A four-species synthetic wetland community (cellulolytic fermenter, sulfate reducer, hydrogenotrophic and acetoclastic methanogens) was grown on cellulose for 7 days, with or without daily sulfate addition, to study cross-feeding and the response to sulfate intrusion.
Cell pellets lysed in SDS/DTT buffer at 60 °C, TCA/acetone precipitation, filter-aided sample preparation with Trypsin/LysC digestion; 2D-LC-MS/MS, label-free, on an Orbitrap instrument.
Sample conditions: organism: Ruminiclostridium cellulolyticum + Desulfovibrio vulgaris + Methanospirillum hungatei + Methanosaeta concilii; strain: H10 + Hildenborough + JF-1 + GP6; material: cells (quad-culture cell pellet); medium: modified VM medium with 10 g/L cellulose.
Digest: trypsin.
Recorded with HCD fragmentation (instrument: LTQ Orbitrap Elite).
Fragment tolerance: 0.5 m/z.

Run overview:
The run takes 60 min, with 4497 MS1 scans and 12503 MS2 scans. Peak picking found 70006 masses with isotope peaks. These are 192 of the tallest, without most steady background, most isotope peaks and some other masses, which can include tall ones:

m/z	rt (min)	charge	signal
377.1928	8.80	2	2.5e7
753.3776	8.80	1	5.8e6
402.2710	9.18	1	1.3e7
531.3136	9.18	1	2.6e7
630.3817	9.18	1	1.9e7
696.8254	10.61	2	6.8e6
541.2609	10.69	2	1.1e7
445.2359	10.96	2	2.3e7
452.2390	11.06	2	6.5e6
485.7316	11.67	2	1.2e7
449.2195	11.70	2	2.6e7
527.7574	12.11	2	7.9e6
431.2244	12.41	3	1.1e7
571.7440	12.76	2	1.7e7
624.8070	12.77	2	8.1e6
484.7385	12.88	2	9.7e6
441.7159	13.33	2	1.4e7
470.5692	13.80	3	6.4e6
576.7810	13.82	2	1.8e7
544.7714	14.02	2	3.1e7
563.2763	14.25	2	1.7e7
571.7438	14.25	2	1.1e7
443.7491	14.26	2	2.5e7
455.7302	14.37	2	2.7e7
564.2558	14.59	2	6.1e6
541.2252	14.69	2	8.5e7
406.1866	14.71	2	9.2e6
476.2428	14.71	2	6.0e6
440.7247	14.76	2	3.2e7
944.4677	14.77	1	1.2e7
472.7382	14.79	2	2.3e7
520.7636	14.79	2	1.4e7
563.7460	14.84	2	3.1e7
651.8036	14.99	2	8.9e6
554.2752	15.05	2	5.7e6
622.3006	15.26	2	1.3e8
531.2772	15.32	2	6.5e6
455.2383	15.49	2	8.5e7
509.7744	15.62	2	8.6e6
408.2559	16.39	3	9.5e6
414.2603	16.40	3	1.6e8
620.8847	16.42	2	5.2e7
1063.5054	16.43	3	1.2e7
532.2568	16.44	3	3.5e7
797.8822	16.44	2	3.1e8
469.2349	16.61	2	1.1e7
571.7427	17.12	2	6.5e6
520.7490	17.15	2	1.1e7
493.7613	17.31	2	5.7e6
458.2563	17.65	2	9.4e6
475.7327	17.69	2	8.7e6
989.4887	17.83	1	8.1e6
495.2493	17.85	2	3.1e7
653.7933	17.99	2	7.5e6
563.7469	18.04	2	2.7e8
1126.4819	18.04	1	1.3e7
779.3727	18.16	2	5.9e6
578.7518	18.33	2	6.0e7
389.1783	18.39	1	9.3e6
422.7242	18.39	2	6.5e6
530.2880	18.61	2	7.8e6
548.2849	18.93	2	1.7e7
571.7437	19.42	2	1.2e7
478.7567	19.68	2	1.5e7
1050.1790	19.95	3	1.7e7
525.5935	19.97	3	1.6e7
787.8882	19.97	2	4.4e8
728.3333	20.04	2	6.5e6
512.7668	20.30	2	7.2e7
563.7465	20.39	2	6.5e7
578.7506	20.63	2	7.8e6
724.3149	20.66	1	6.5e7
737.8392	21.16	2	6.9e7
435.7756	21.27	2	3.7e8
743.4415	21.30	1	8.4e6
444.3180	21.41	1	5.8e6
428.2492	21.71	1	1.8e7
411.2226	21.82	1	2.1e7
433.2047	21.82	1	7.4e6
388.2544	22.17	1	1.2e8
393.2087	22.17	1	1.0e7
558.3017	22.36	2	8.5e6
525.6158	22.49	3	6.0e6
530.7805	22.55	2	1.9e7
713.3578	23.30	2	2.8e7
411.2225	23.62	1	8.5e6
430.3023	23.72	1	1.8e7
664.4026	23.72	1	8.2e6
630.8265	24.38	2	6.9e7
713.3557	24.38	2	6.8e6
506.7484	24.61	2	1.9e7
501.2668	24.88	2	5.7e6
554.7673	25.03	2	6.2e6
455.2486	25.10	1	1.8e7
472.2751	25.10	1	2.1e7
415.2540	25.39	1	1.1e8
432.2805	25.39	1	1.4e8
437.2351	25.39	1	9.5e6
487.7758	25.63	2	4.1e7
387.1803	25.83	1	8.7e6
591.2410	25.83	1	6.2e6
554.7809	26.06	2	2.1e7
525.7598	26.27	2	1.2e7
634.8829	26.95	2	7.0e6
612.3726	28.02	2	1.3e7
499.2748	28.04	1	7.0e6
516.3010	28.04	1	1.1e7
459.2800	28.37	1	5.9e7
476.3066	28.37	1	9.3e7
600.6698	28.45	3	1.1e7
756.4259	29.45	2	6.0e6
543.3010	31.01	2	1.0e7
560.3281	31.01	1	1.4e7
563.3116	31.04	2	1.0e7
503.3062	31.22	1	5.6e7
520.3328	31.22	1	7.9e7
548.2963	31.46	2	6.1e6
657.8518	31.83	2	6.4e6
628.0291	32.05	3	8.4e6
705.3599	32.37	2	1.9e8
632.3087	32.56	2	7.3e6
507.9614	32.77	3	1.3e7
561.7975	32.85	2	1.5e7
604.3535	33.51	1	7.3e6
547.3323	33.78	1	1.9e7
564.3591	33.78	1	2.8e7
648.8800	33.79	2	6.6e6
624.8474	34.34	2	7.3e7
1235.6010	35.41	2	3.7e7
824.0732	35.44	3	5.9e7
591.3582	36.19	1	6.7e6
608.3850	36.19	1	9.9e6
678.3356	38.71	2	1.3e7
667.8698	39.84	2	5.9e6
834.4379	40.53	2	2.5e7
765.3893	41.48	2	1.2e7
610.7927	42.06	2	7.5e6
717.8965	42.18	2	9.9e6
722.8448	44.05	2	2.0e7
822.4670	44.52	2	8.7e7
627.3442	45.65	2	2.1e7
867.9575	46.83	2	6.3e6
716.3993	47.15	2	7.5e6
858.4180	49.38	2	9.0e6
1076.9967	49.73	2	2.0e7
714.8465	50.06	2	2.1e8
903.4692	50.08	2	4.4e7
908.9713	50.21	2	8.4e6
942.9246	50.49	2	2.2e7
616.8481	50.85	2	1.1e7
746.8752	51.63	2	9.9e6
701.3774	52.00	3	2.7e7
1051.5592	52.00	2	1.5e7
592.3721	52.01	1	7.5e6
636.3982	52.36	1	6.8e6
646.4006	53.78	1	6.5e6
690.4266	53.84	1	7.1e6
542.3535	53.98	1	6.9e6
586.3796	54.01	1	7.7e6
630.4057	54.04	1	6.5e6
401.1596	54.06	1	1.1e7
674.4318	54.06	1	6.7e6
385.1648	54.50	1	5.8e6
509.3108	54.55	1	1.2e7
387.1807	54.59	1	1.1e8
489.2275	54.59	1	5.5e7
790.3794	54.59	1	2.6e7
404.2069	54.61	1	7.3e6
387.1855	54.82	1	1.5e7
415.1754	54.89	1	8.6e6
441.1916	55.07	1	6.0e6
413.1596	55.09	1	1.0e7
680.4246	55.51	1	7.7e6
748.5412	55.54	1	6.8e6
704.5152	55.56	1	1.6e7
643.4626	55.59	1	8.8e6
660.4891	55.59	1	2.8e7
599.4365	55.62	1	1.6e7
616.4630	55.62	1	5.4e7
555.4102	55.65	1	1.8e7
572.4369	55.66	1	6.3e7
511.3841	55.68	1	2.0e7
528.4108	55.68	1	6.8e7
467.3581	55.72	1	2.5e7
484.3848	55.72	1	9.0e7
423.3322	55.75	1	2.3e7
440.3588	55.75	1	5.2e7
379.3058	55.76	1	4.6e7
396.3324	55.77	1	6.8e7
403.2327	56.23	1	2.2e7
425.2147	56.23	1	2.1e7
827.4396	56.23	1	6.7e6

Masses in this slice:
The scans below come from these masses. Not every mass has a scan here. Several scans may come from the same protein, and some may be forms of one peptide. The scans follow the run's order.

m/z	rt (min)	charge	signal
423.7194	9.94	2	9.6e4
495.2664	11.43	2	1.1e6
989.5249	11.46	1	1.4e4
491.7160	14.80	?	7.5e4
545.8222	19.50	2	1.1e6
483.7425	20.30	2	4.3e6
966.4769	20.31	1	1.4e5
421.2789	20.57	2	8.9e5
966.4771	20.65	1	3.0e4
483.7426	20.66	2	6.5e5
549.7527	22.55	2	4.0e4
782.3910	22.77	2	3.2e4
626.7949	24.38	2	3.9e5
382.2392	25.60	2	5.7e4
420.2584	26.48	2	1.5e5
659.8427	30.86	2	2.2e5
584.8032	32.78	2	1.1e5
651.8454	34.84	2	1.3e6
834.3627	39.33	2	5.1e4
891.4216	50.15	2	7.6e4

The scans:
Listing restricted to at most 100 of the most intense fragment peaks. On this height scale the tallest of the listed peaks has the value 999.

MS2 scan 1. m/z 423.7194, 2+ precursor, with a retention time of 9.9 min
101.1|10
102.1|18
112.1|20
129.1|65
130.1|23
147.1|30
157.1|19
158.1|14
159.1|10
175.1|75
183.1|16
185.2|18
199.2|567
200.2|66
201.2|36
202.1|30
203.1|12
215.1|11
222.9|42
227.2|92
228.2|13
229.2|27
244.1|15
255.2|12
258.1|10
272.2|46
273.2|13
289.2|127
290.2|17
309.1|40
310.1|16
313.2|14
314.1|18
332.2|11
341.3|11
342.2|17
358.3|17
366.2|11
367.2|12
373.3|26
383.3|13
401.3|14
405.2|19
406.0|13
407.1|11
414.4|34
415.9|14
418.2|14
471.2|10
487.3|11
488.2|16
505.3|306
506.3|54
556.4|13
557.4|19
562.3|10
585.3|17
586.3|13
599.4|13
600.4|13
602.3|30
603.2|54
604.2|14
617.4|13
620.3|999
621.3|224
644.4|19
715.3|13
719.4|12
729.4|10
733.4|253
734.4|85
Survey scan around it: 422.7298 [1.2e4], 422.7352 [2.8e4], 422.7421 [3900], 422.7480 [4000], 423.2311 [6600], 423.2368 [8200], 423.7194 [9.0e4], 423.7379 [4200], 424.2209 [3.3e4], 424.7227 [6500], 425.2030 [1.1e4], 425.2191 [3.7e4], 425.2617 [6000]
Identified fragments: y5+ 620.3, a2+ 199.2, y4+ 505.3, y6+ 733.4, y5+ 13C 621.3, y2+ 289.2, b2+ 227.2, y6+ 13C 734.4, y1+ 175.1, y4+ 13C 506.3, y5-NH3+ 603.2, y2-NH3+ 272.2, y5-H2O+ 602.3, y5-NH3+ 13C 604.2
Proposed peptide: IIDSENR
Chance of being right: 98%

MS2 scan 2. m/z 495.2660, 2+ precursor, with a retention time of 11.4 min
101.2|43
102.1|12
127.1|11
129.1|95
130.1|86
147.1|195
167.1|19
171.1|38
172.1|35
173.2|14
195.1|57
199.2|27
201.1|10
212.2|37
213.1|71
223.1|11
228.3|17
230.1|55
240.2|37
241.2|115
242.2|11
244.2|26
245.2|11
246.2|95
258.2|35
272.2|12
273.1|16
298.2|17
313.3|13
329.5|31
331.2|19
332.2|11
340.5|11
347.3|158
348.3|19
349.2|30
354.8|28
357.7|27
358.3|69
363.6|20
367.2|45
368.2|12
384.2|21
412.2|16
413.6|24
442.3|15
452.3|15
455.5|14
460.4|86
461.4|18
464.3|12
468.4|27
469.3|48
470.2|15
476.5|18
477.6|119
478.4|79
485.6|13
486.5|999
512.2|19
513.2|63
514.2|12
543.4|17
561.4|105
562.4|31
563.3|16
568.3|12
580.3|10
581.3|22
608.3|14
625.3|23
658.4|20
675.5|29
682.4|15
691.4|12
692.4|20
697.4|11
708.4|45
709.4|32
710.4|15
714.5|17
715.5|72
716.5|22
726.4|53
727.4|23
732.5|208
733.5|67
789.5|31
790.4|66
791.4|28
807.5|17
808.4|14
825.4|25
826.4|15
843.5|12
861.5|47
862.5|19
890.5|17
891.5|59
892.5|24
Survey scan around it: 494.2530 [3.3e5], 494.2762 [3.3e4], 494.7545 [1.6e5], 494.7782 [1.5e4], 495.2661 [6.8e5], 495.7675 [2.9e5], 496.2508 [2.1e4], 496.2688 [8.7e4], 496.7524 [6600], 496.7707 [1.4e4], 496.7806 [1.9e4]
Identified fragments: p-H2O++ 486.5, y7+ 732.5, y1+ 147.1, y3+ 347.3, b2-NH3+ 241.2, y5+ 561.4, y2+ 246.2, y1-H2O+ 129.1, y4+ 460.4, y7-NH3+ 715.5, y7+ 13C 733.5, b5-NH3+ 513.2, a2+ 230.1, b7-H2O+ 726.4, y8+ 861.5, a1+ 101.2, b2-H2O+ 240.2, b2+ 258.2, y5+ 13C 562.4, y6+ 675.5, b8-H2O+ 825.4, b6-H2O+ 625.3, y8+ 13C 862.5, y4+ 13C 461.4, b5-NH3+ 13C 514.2
Proposed peptide: QEGNTLTVK
Chance of being right: 99%

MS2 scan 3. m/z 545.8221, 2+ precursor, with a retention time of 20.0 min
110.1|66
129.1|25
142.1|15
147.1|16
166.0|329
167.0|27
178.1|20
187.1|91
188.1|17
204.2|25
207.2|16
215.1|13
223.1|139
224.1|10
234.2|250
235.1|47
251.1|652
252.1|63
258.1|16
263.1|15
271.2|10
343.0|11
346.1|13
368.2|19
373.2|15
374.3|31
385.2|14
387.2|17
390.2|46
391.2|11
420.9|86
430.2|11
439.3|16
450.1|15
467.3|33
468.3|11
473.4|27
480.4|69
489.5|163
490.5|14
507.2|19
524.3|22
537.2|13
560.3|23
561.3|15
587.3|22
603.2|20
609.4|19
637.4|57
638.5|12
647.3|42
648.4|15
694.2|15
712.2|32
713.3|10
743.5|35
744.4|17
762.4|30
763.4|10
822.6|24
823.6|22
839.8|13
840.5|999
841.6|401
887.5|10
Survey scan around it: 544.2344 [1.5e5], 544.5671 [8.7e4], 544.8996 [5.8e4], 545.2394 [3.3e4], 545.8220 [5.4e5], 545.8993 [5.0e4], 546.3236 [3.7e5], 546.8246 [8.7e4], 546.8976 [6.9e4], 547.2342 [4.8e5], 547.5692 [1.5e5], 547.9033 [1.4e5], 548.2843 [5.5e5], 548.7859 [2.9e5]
Identified fragments: y9+ 840.5, b2+ 251.1, y9+ 13C 841.6, b2-NH3+ 234.2, y10++ 489.5, a2+ 223.1, y2-NH3+ 187.1, y9++ 420.9, immonium H 110.1, y8+ 743.5, y4+ 374.3, y5+ 473.4, y2+ 204.2, y1-H2O+ 129.1, y9-H2O+ 822.6, y6+ 587.3, y8+ 13C 744.4
Proposed peptide: IHPGVNVGIGK
Chance of being right: 99%

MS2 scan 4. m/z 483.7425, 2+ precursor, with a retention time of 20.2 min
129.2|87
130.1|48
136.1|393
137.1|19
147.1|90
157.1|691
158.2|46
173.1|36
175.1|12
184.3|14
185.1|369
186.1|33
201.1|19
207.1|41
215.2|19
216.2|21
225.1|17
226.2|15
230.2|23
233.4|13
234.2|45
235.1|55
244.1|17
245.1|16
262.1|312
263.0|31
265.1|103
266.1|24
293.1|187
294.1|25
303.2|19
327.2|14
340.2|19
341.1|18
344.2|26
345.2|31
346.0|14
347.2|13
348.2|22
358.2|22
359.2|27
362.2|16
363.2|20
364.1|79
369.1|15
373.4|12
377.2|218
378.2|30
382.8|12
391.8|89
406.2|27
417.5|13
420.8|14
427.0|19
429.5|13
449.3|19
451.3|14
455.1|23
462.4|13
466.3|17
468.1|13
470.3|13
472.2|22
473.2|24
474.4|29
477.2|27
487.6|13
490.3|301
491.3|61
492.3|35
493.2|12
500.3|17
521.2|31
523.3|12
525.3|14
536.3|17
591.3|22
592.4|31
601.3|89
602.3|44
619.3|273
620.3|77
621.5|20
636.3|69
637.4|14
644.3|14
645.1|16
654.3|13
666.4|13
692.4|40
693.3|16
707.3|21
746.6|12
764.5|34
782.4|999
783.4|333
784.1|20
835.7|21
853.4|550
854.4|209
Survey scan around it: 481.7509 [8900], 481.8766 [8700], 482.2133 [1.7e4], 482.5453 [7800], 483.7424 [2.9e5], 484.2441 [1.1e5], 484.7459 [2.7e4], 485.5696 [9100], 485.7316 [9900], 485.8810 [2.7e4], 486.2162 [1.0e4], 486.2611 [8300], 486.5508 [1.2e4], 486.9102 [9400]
Identified fragments: y6+ 782.4, a2+ 157.1, y7+ 853.4, immonium Y 136.1, b2+ 185.1, y6+ 13C 783.4, y2+ 262.1, y4+ 490.3, y5+ 619.3, y3+ 377.2, y7+ 13C 854.4, y1+ 147.1, y6++ 391.8, y5-H2O+ 601.3, y1-H2O+ 129.2, y5+ 13C 620.3, y4+ 13C 491.3, y6-H2O+ 764.5, y3+ 13C 378.2, b4+ 477.2, y3-H2O+ 359.2, y4-H2O+ 472.2, b3+ 348.2
Proposed peptide: LAYEIDDK
Chance of being right: 99%

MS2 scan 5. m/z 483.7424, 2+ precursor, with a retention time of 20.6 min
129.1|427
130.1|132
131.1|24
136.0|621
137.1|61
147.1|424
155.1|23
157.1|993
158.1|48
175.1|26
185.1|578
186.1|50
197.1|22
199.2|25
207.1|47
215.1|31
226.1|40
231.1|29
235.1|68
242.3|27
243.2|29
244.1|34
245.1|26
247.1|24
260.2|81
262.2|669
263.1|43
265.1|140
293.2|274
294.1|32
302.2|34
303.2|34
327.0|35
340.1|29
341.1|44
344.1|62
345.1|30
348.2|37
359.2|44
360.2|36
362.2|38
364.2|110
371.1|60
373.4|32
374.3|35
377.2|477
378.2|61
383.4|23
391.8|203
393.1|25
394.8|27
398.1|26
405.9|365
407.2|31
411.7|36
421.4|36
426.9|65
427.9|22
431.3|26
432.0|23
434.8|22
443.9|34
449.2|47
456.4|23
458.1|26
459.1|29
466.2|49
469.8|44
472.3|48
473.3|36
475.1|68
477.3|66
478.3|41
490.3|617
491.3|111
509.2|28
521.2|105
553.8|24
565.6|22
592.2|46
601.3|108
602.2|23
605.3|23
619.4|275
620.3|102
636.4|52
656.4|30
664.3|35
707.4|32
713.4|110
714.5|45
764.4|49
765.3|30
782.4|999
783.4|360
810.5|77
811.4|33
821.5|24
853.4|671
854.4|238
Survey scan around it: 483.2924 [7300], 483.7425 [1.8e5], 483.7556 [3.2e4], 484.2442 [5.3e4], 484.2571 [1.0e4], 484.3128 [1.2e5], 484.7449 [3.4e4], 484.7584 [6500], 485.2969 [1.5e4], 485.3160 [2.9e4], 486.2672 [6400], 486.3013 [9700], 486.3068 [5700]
The same precursor as scan 4 and at about the same time. Shared peaks include scan 4's y1+, y2+, y3+, y4+, y5+, y6+, y6++ and y7+.
Identified fragments: y6+ 782.4, a2+ 157.1, y7+ 853.4, y2+ 262.2, immonium Y 136.0, y4+ 490.3, b2+ 185.1, y3+ 377.2, y1-H2O+ 129.1, y1+ 147.1, y6+ 13C 783.4, y5+ 619.4, y7+ 13C 854.4, y6++ 391.8, y4+ 13C 491.3, y5-H2O+ 601.3, y5+ 13C 620.3, b4+ 477.3, y3+ 13C 378.2, y4-H2O+ 472.3, y3-H2O+ 359.2, b3+ 348.2, y5-H2O+ 13C 602.2
Proposed peptide: LAYEIDDK
Chance of being right: 99%

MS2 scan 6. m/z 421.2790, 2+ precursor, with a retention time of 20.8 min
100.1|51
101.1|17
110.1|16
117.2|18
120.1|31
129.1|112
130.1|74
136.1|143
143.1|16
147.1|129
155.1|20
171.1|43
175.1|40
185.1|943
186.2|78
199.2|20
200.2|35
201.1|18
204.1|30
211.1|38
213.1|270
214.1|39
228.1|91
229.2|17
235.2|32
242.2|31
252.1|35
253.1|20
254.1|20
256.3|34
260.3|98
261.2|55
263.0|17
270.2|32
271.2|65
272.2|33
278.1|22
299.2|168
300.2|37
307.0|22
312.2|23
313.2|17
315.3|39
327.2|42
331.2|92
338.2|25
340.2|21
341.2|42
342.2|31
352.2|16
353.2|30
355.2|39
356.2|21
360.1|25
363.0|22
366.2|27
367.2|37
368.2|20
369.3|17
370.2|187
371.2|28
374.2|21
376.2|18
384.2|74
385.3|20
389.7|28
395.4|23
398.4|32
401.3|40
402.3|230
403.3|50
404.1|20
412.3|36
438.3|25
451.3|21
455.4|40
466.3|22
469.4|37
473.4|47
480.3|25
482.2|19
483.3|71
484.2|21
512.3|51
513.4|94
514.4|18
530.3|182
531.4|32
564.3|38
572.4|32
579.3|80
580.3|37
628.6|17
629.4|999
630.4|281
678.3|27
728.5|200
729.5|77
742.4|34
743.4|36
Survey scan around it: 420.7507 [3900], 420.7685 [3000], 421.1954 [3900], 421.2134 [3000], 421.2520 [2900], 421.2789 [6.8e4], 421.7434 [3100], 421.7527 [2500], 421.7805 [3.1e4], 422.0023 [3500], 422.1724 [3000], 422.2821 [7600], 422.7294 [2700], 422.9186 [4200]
Identified fragments: y6+ 629.4, a2+ 185.1, y6+ 13C 630.4, b2+ 213.1, y4+ 402.3, y7+ 728.5, y5+ 530.3, y1+ 147.1, y1-H2O+ 129.1, y2+ 260.3, y5-NH3+ 513.4, y3+ 331.2, y7+ 13C 729.5, y4+ 13C 403.3, y5+ 13C 531.4, y2-H2O+ 242.2, b3+ 312.2, y5-NH3+ 13C 514.4
Proposed peptide: LVVQAALK
Chance of being right: 98%

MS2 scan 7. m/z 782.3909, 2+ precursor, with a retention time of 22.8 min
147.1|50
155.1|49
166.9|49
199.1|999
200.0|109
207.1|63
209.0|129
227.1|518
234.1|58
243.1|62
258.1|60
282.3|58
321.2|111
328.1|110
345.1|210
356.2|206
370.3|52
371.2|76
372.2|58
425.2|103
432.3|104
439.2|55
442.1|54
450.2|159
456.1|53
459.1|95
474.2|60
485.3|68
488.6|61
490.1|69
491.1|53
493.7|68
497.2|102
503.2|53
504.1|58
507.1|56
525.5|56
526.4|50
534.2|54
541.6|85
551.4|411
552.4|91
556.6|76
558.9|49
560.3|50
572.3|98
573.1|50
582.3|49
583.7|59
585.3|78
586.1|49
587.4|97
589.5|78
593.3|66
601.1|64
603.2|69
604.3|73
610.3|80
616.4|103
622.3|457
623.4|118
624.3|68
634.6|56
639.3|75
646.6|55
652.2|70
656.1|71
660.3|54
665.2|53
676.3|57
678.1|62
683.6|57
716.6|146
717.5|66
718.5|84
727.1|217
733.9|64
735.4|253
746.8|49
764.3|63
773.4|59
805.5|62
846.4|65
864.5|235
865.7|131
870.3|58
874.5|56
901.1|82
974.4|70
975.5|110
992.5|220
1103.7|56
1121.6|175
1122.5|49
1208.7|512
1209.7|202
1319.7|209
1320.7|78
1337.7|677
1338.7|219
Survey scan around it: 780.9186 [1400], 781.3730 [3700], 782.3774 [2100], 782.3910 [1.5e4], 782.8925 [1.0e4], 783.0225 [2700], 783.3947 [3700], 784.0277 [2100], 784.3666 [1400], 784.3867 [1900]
Identified fragments: a2+ 199.1, y12+ 1337.7, b2+ 227.1, y11+ 1208.7, y6+ 622.3, y5+ 551.4, y7+ 735.4, y8+ 864.5, y9+ 992.5, y12+ 13C 1338.7, y12-H2O+ 1319.7, b3+ 356.2, y11+ 13C 1209.7, y10+ 1121.6, y4+ 450.2, y6+ 13C 623.4, y3+ 321.2, y9-NH3+ 975.5, a3+ 328.1, y4-H2O+ 432.3, b4-H2O+ 425.2, y9++ 497.2, b5+ 572.3, y5+ 13C 552.4, y7-NH3+ 718.5, y12-H2O+ 13C 1320.7, y9-H2O+ 974.4, y8-H2O+ 846.4, p-H2O++ 773.4, y2+ 234.1, y5-NH3+ 534.2, y1+ 147.1, y10+ 13C 1122.5
Proposed peptide: LIESEQEIATQ(+0.98)SSK
Chance of being right: 99%

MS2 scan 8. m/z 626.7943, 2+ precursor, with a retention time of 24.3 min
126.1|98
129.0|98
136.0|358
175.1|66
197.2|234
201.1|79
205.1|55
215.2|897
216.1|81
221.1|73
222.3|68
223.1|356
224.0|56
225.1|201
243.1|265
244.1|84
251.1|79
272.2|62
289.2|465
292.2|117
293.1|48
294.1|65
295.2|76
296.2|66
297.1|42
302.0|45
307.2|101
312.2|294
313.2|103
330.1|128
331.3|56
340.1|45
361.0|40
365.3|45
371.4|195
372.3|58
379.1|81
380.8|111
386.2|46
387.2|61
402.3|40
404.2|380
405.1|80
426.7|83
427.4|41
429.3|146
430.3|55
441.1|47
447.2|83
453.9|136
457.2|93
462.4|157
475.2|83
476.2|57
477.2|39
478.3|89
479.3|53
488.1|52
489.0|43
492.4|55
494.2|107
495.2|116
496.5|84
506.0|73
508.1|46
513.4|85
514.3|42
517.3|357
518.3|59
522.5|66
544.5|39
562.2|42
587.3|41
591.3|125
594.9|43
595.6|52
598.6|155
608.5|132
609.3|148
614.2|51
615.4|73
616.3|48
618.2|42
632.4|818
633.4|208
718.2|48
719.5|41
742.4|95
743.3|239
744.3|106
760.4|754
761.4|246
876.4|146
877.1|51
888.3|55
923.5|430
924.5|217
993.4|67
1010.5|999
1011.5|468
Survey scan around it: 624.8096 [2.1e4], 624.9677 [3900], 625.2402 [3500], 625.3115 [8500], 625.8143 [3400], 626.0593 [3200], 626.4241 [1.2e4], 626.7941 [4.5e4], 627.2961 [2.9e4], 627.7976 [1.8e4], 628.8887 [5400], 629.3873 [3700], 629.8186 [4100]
Identified fragments: y8+ 1010.5, a2+ 215.2, y5+ 632.4, y6+ 760.4, y8+ 13C 1011.5, y2+ 289.2, y7+ 923.5, y3+ 404.2, immonium Y 136.0, y4+ 517.3, b3-H2O+ 312.2, b2+ 243.1, y6+ 13C 761.4, y6-NH3+ 743.3, y7+ 13C 924.5, y5+ 13C 633.4, b2-H2O+ 225.1, y7++ 462.4, b3+ 330.1, y6++ 380.8, y6-NH3+ 13C 744.3, y6-H2O+ 742.4, b4-H2O+ 475.2, y3+ 13C 405.1, y5-NH3+ 615.4, y8-NH3+ 993.4, y1+ 175.1, y2-NH3+ 272.2, y3-NH3+ 387.2, y4+ 13C 518.3, y5-H2O+ 614.2, y3-H2O+ 386.2
Proposed peptide: ELSYQDIDNR
Chance of being right: 99%

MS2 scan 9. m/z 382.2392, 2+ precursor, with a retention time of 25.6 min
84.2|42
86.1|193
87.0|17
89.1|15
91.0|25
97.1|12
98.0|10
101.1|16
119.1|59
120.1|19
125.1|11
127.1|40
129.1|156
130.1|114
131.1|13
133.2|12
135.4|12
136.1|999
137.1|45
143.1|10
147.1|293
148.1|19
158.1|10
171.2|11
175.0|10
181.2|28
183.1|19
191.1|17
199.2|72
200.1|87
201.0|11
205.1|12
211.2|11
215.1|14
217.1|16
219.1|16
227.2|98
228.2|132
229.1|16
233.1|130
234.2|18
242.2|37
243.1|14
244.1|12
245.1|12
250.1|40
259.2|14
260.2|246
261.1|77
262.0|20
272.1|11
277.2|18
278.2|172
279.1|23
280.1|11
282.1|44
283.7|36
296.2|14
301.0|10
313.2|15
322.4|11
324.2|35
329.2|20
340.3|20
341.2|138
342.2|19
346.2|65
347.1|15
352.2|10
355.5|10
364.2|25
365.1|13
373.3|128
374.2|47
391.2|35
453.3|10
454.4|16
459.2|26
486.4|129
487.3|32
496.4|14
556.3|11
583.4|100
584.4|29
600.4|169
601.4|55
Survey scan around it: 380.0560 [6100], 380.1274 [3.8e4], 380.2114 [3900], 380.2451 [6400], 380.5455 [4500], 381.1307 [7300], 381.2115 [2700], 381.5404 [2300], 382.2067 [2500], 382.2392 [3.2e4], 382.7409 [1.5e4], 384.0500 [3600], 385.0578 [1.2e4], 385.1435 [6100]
Identified fragments: immonium Y 136.1, y2+ 147.1, y3+ 260.2, immonium L/I 86.1, b5-NH3+ 600.4, y2-H2O+ 129.1, b2+ 228.2, b4-H2O+ 486.4, a2+ 200.1, b5-NH3+ 13C 601.4, y3-H2O+ 242.2, b3+ 391.2
Proposed peptide: KVYLIGA
Chance of being right: 85%

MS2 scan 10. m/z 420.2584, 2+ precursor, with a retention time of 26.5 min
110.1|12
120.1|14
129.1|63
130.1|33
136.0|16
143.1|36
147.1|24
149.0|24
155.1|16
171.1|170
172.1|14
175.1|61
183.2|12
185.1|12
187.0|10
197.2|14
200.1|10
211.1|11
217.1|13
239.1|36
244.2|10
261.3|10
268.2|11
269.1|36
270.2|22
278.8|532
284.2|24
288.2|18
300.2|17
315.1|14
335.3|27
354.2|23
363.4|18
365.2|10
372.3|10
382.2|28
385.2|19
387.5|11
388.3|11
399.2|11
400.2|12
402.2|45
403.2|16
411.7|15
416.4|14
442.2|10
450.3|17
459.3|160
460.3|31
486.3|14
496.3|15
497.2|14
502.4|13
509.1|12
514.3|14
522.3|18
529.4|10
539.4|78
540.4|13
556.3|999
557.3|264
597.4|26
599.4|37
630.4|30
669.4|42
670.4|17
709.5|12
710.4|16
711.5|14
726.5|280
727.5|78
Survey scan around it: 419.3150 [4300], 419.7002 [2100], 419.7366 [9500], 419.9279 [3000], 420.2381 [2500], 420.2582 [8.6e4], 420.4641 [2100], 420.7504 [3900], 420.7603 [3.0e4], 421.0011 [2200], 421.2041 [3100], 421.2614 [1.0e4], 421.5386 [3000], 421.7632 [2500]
Identified fragments: y5+ 556.3, y5++ 278.8, y7+ 726.5, y5+ 13C 557.3, b2+ 171.1, y4+ 459.3, y5-NH3+ 539.4, y7+ 13C 727.5, y1+ 175.1, y3+ 402.2, y6+ 669.4, a2+ 143.1, y4+ 13C 460.3, y6++ 335.3, b3+ 284.2, y6+ 13C 670.4, y3+ 13C 403.2, y5-NH3+ 13C 540.4
Proposed peptide: IGLPGNLR
Chance of being right: 99%

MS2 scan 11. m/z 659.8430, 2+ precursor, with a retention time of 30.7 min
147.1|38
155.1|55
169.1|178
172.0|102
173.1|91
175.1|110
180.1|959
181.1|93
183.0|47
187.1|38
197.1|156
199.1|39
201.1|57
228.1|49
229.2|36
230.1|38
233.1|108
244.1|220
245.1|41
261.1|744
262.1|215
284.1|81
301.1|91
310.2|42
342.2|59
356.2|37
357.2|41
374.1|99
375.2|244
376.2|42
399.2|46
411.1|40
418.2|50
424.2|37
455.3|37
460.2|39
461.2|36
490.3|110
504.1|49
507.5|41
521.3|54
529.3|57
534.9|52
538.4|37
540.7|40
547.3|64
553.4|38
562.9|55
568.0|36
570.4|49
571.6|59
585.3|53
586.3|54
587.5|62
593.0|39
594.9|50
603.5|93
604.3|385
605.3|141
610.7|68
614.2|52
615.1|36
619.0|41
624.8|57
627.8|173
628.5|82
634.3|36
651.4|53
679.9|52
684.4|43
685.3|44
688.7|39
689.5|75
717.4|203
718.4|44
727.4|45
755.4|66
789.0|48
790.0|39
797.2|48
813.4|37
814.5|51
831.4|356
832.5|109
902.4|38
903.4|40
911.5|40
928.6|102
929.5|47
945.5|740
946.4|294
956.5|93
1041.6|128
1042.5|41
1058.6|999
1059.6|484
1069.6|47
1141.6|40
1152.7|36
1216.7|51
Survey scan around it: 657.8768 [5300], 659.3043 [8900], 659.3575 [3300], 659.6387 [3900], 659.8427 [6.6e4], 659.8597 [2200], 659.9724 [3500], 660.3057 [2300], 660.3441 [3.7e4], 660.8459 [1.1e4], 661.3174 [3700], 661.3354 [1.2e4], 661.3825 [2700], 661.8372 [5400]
Identified fragments: y9+ 1058.6, b2+ 261.1, y8+ 945.5, y9+ 13C 1059.6, y5+ 604.3, y7+ 831.4, y8+ 13C 946.4, y3+ 375.2, y2-H2O+ or b2-NH3+ 244.1, y2+ 262.1, y6+ 717.4, y5+ 13C 605.3, y9-NH3+ 1041.6, y1+ 175.1, y4+ 490.3, y7+ 13C 832.5, a2+ 233.1, b3+ 374.1, y10++ 603.5, y5-H2O+ 586.3, b5-NH3+ 585.3, y6+ 13C 718.4, y3+ 13C 376.2, y9-NH3+ 13C 1042.5, a4+ 460.2, y7-H2O+ 813.4, b3-H2O+ 356.2
Proposed peptide: LM(+15.99)INNLNDISR
Chance of being right: 99%

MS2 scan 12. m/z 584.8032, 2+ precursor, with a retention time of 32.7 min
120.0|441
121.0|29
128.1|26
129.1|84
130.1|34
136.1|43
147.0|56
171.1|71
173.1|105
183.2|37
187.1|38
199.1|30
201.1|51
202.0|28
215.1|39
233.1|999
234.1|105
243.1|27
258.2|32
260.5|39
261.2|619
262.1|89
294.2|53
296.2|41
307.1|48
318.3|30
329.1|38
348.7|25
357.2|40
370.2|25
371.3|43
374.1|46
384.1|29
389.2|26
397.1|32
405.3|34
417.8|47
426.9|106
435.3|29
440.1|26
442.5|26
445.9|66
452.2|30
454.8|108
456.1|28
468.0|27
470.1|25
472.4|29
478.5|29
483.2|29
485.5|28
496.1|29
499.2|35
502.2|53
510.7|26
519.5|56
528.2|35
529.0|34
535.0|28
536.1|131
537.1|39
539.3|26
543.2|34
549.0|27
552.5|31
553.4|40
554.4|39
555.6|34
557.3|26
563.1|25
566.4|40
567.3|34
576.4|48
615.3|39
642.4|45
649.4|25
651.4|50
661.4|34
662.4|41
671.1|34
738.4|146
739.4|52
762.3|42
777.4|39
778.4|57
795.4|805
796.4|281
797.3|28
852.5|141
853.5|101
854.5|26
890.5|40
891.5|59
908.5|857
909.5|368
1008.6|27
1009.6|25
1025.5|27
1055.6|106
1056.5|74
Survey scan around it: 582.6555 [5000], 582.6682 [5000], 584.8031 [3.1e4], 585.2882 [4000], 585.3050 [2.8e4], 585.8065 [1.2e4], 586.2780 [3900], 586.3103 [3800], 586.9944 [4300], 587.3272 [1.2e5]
Identified fragments: a2+ 233.1, y8+ 908.5, y7+ 795.4, b2+ 261.2, immonium F 120.0, y8+ 13C 909.5, y7+ 13C 796.4, y6+ 738.4, y4+ 536.1, y8++ 454.8, y9+ 1055.6, y1-H2O+ 129.1, y9+ 13C 1056.5, y8-NH3+ 891.5, y7-NH3+ 778.4, y1+ 147.0, y2+ 294.2, y6+ 13C 739.4, y5+ 651.4, y8-H2O+ 890.5, y4+ 13C 537.1, y7-H2O+ 777.4, y3-NH3+ 405.3, b2-H2O+ 243.1
Proposed peptide: LFLGSDNQFK
Chance of being right: 99%

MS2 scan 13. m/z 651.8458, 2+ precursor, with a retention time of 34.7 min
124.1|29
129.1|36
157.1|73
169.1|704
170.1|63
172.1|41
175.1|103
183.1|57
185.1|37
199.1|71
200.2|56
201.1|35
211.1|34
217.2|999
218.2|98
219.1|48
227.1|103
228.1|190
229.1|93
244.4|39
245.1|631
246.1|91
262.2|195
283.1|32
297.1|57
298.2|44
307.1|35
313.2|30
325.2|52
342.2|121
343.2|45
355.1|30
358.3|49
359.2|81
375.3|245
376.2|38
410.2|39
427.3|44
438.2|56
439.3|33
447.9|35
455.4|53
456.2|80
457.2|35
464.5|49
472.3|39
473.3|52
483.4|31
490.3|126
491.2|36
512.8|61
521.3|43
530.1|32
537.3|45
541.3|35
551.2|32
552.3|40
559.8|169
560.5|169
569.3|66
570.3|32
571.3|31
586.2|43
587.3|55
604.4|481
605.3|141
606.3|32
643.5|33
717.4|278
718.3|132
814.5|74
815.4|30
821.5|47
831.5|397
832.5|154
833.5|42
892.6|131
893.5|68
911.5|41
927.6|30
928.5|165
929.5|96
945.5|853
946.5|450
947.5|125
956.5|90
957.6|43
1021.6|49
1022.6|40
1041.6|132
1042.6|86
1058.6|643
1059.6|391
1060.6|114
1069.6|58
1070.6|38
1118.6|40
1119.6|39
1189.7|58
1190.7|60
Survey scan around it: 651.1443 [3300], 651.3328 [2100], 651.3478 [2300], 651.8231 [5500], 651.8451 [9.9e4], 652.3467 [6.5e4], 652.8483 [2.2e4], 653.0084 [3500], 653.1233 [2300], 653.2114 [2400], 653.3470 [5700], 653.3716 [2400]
Against scan 11, the neutral mass is about 15.99 Da lighter. The peaks in common include that scan's y2+, y3+, y4+, y5+, y6+, y7+, y8+ and y9+. Shifted by that mass: scan 11's b2+ to 245.1.
Identified fragments: a2+ 217.2, y8+ 945.5, y9+ 1058.6, b2+ 245.1, y5+ 604.4, y8+ 13C 946.5, y7+ 831.5, y9+ 13C 1059.6, y6+ 717.4, y3+ 375.3, y2+ 262.2, b8+ 928.5, y7+ 13C 832.5, y5+ 13C 605.3, b9+ 1041.6, y6+ 13C 718.3, y4+ 490.3, y1+ 175.1, b2-H2O+ 227.1, b8+ 13C 929.5, b9+ 13C 1042.6, y6++ 359.2, y7-NH3+ 814.5, y1-H2O+ 157.1, b5-NH3+ 569.3, y10+ 1189.7, y5-NH3+ 587.3, b4-NH3+ 455.4, b8-NH3+ 911.5, y3+ 13C 376.2, y4+ 13C 491.2, b5-NH3+ 13C 570.3, y7-NH3+ 13C 815.4
Proposed peptide: LMINNLNDISR
Chance of being right: 99%

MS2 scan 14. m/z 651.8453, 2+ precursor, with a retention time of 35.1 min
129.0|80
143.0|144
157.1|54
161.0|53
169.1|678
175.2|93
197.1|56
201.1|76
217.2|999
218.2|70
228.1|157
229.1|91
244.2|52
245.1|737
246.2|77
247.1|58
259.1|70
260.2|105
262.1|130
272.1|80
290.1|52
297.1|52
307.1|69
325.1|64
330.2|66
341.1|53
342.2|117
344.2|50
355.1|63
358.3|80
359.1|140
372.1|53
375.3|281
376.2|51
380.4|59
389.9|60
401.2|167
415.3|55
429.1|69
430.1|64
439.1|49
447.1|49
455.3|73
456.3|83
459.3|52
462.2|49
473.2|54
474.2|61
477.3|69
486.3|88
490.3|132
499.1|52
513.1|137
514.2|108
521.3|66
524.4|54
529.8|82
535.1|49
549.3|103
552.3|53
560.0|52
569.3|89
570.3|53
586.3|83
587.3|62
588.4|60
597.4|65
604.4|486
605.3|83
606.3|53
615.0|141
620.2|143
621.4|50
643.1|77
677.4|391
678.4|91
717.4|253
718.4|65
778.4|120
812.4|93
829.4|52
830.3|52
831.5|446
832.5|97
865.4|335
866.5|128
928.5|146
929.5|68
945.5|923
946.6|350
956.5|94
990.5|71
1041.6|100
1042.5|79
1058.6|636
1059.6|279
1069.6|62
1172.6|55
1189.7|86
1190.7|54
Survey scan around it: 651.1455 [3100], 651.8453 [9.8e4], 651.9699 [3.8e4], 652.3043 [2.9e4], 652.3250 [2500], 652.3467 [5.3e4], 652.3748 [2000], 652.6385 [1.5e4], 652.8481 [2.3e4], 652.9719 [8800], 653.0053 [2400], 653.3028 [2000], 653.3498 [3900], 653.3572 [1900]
The same precursor as scan 13 and at about the same time. Recurring here: scan 13's y3+, y4+, y5+, y6+, y7+, y8+, y9+ and y10+.
Identified fragments: a2+ 217.2, y8+ 945.5, b2+ 245.1, y9+ 1058.6, y5+ 604.4, y7+ 831.5, y8+ 13C 946.6, y3+ 375.3, y9+ 13C 1059.6, y6+ 717.4, b8+ 928.5, y4+ 490.3, y2+ 262.1, b9+ 1041.6, y7+ 13C 832.5, y1+ 175.2, b5-NH3+ 569.3, y10+ 1189.7, y5+ 13C 605.3, b5+ or y5-H2O+ 586.3, y9++ 529.8, b3+ 358.3, b9+ 13C 1042.5, b4-NH3+ 455.3, b8+ 13C 929.5, a3+ 330.2, y6+ 13C 718.4, y10-NH3+ 1172.6, y10+ 13C 1190.7, y1-H2O+ 157.1, y2-H2O+ 244.2, y3+ 13C 376.2
Proposed peptide: LMINNLNDISR
Chance of being right: 99%

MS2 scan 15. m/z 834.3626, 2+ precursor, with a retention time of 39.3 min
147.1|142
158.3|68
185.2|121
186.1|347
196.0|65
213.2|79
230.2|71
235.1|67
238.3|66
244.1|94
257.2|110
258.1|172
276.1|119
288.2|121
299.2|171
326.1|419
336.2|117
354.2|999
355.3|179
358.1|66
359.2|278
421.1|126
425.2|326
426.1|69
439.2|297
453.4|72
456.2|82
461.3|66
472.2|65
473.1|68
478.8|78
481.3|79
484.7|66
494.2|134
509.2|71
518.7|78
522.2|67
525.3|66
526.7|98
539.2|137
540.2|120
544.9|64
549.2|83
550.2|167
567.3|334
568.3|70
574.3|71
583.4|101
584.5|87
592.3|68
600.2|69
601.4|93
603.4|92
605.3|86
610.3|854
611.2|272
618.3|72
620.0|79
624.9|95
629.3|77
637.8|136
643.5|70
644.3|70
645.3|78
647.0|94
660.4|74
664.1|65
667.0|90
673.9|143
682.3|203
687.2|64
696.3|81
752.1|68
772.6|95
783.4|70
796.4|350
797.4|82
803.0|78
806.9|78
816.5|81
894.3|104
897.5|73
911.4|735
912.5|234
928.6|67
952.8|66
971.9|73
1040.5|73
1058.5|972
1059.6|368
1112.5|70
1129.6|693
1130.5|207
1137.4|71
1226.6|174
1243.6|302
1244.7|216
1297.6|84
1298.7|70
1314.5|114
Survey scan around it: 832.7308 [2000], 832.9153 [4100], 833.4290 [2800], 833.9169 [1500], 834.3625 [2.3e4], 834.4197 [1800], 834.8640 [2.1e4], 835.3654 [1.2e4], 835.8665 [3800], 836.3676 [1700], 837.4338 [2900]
Identified fragments: b3+ 354.2, y8+ 1058.5, b6+ 610.3, y7+ 911.4, y9+ 1129.6, a3+ 326.1, y8+ 13C 1059.6, y6+ 796.4, y4+ 567.3, b4+ 425.2, y10+ 1243.6, y3+ 439.2, b6+ 13C 611.2, y7+ 13C 912.5, y10+ 13C 1244.7, y9+ 13C 1130.5, y5+ 682.3, b3+ 13C 355.3, y2-H2O+ 258.1, y1+ 147.1, b5+ 539.2, y2+ 276.1, b3-H2O+ 336.2, y11+ 1314.5, y11-NH3+ 1297.6, y6+ 13C 797.4, y7++ 456.2, a2+ 213.2, y8-H2O+ 1040.5, y9-NH3+ 1112.5, y11-NH3+ 13C 1298.7, y4+ 13C 568.3, b4+ 13C 426.1, b6-H2O+ 592.3, b5-NH3+ 522.2
Proposed peptide: (-17.03)-QEIANAFDNDQYEK
Chance of being right: 99%

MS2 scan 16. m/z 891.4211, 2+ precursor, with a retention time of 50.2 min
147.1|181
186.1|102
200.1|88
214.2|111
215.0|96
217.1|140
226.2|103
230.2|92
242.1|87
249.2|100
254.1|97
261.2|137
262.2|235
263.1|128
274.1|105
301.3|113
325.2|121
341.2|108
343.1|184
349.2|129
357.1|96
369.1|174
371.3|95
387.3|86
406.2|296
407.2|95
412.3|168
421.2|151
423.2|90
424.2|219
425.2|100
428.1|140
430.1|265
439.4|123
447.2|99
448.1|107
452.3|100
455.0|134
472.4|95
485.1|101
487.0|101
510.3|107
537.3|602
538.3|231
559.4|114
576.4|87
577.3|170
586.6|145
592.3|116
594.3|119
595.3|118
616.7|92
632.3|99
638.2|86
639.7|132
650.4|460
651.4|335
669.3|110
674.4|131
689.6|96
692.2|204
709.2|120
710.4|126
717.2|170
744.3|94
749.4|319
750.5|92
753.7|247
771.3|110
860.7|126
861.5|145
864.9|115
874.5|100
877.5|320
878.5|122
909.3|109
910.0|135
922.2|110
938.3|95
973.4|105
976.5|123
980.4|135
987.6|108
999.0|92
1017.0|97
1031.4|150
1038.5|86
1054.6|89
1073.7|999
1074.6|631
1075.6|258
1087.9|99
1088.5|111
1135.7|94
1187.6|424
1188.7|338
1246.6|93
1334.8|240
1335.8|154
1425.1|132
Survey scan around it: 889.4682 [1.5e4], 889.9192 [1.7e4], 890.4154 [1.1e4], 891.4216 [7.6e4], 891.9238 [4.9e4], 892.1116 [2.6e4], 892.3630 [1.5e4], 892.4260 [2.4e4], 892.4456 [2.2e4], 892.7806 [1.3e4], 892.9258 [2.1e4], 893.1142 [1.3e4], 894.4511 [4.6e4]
Identified fragments: y10+ 1073.7, y10+ 13C 1074.6, y5+ 537.3, y6+ 650.4, y11+ 1187.6, y11+ 13C 1188.7, y8+ 877.5, y7+ 749.4, y4+ 406.2, b5-H2O+ 430.1, y12+ 1334.8, y2+ 262.2, y5+ 13C 538.3, b7-NH3+ 692.2, a2+ or y1+ 147.1, b6-H2O+ 577.3, y12+ 13C 1335.8, y3+ 349.2, y9+ 976.5, y8++ 439.4, y8+ 13C 878.5, b7+ 709.2, y11++ 594.3, b6+ 595.3, b3-H2O+ 214.2, b5+ 448.1, y6-H2O+ 632.3, y4+ 13C 407.2, y7+ 13C 750.5
Proposed peptide: SSGSEFNPVQVIMGSDK
Chance of being right: 99%

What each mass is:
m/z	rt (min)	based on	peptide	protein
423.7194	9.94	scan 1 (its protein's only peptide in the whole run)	IIDSENR	AMP-dependent synthetase and ligase (B8I0Y5) (rests on one peptide)
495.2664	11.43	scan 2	QEGNTLTVK	S-layer domain protein (B8I1Q0)
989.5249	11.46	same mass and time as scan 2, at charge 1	QEGNTLTVK	S-layer domain protein (B8I1Q0)
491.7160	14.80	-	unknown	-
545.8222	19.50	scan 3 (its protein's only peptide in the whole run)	IHPGVNVGIGK	rpmA (rests on one peptide)
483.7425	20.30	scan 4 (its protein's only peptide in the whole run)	LAYEIDDK	rpsF (rests on one peptide)
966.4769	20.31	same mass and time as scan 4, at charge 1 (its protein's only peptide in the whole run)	LAYEIDDK	rpsF (rests on one peptide)
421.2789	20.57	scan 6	LVVQAALK	S-layer domain protein (B8I1Q0)
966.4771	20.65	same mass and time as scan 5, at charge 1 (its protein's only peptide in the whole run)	LAYEIDDK	rpsF (rests on one peptide)
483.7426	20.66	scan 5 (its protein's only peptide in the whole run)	LAYEIDDK	rpsF (rests on one peptide)
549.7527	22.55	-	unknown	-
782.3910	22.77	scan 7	LIESEQEIATQ(+0.98)SSK	TPR repeat-containing protein (B8I3S1)
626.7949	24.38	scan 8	ELSYQDIDNR	endopeptidase La (B8I823)
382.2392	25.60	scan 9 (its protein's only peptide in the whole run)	KVYLIGA	uroporphyrinogen-III C-methyltransferase (Q72E45) (rests on one peptide)
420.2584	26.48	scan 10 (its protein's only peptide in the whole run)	IGLPGNLR	DUF4157 domain-containing protein (B8I7J2) (rests on one peptide)
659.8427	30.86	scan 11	LM(+15.99)INNLNDISR	S-layer domain protein (B8I1Q0)
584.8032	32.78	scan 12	LFLGSDNQFK	S-layer domain protein (B8I1Q0)
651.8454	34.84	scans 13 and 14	LMINNLNDISR	S-layer domain protein (B8I1Q0)
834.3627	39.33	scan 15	(-17.03)-QEIANAFDNDQYEK	endopeptidase La (B8I823)
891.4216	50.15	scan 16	SSGSEFNPVQVIMGSDK	S-layer domain protein (B8I1Q0)

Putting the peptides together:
- Scans 2, 6, 11, 12, 13, 14 and 16: 5 peptides of S-layer domain protein (Ccel_3397, B8I1Q0). These scans cover residues 274-282, 515-525, 607-616, 623-630 and 744-760 of its 760 residues.
- Scans 8 and 15: 2 peptides of endopeptidase La (Ccel_0802, B8I823). These scans cover residues 6-15 and 127-140 of its 801 residues.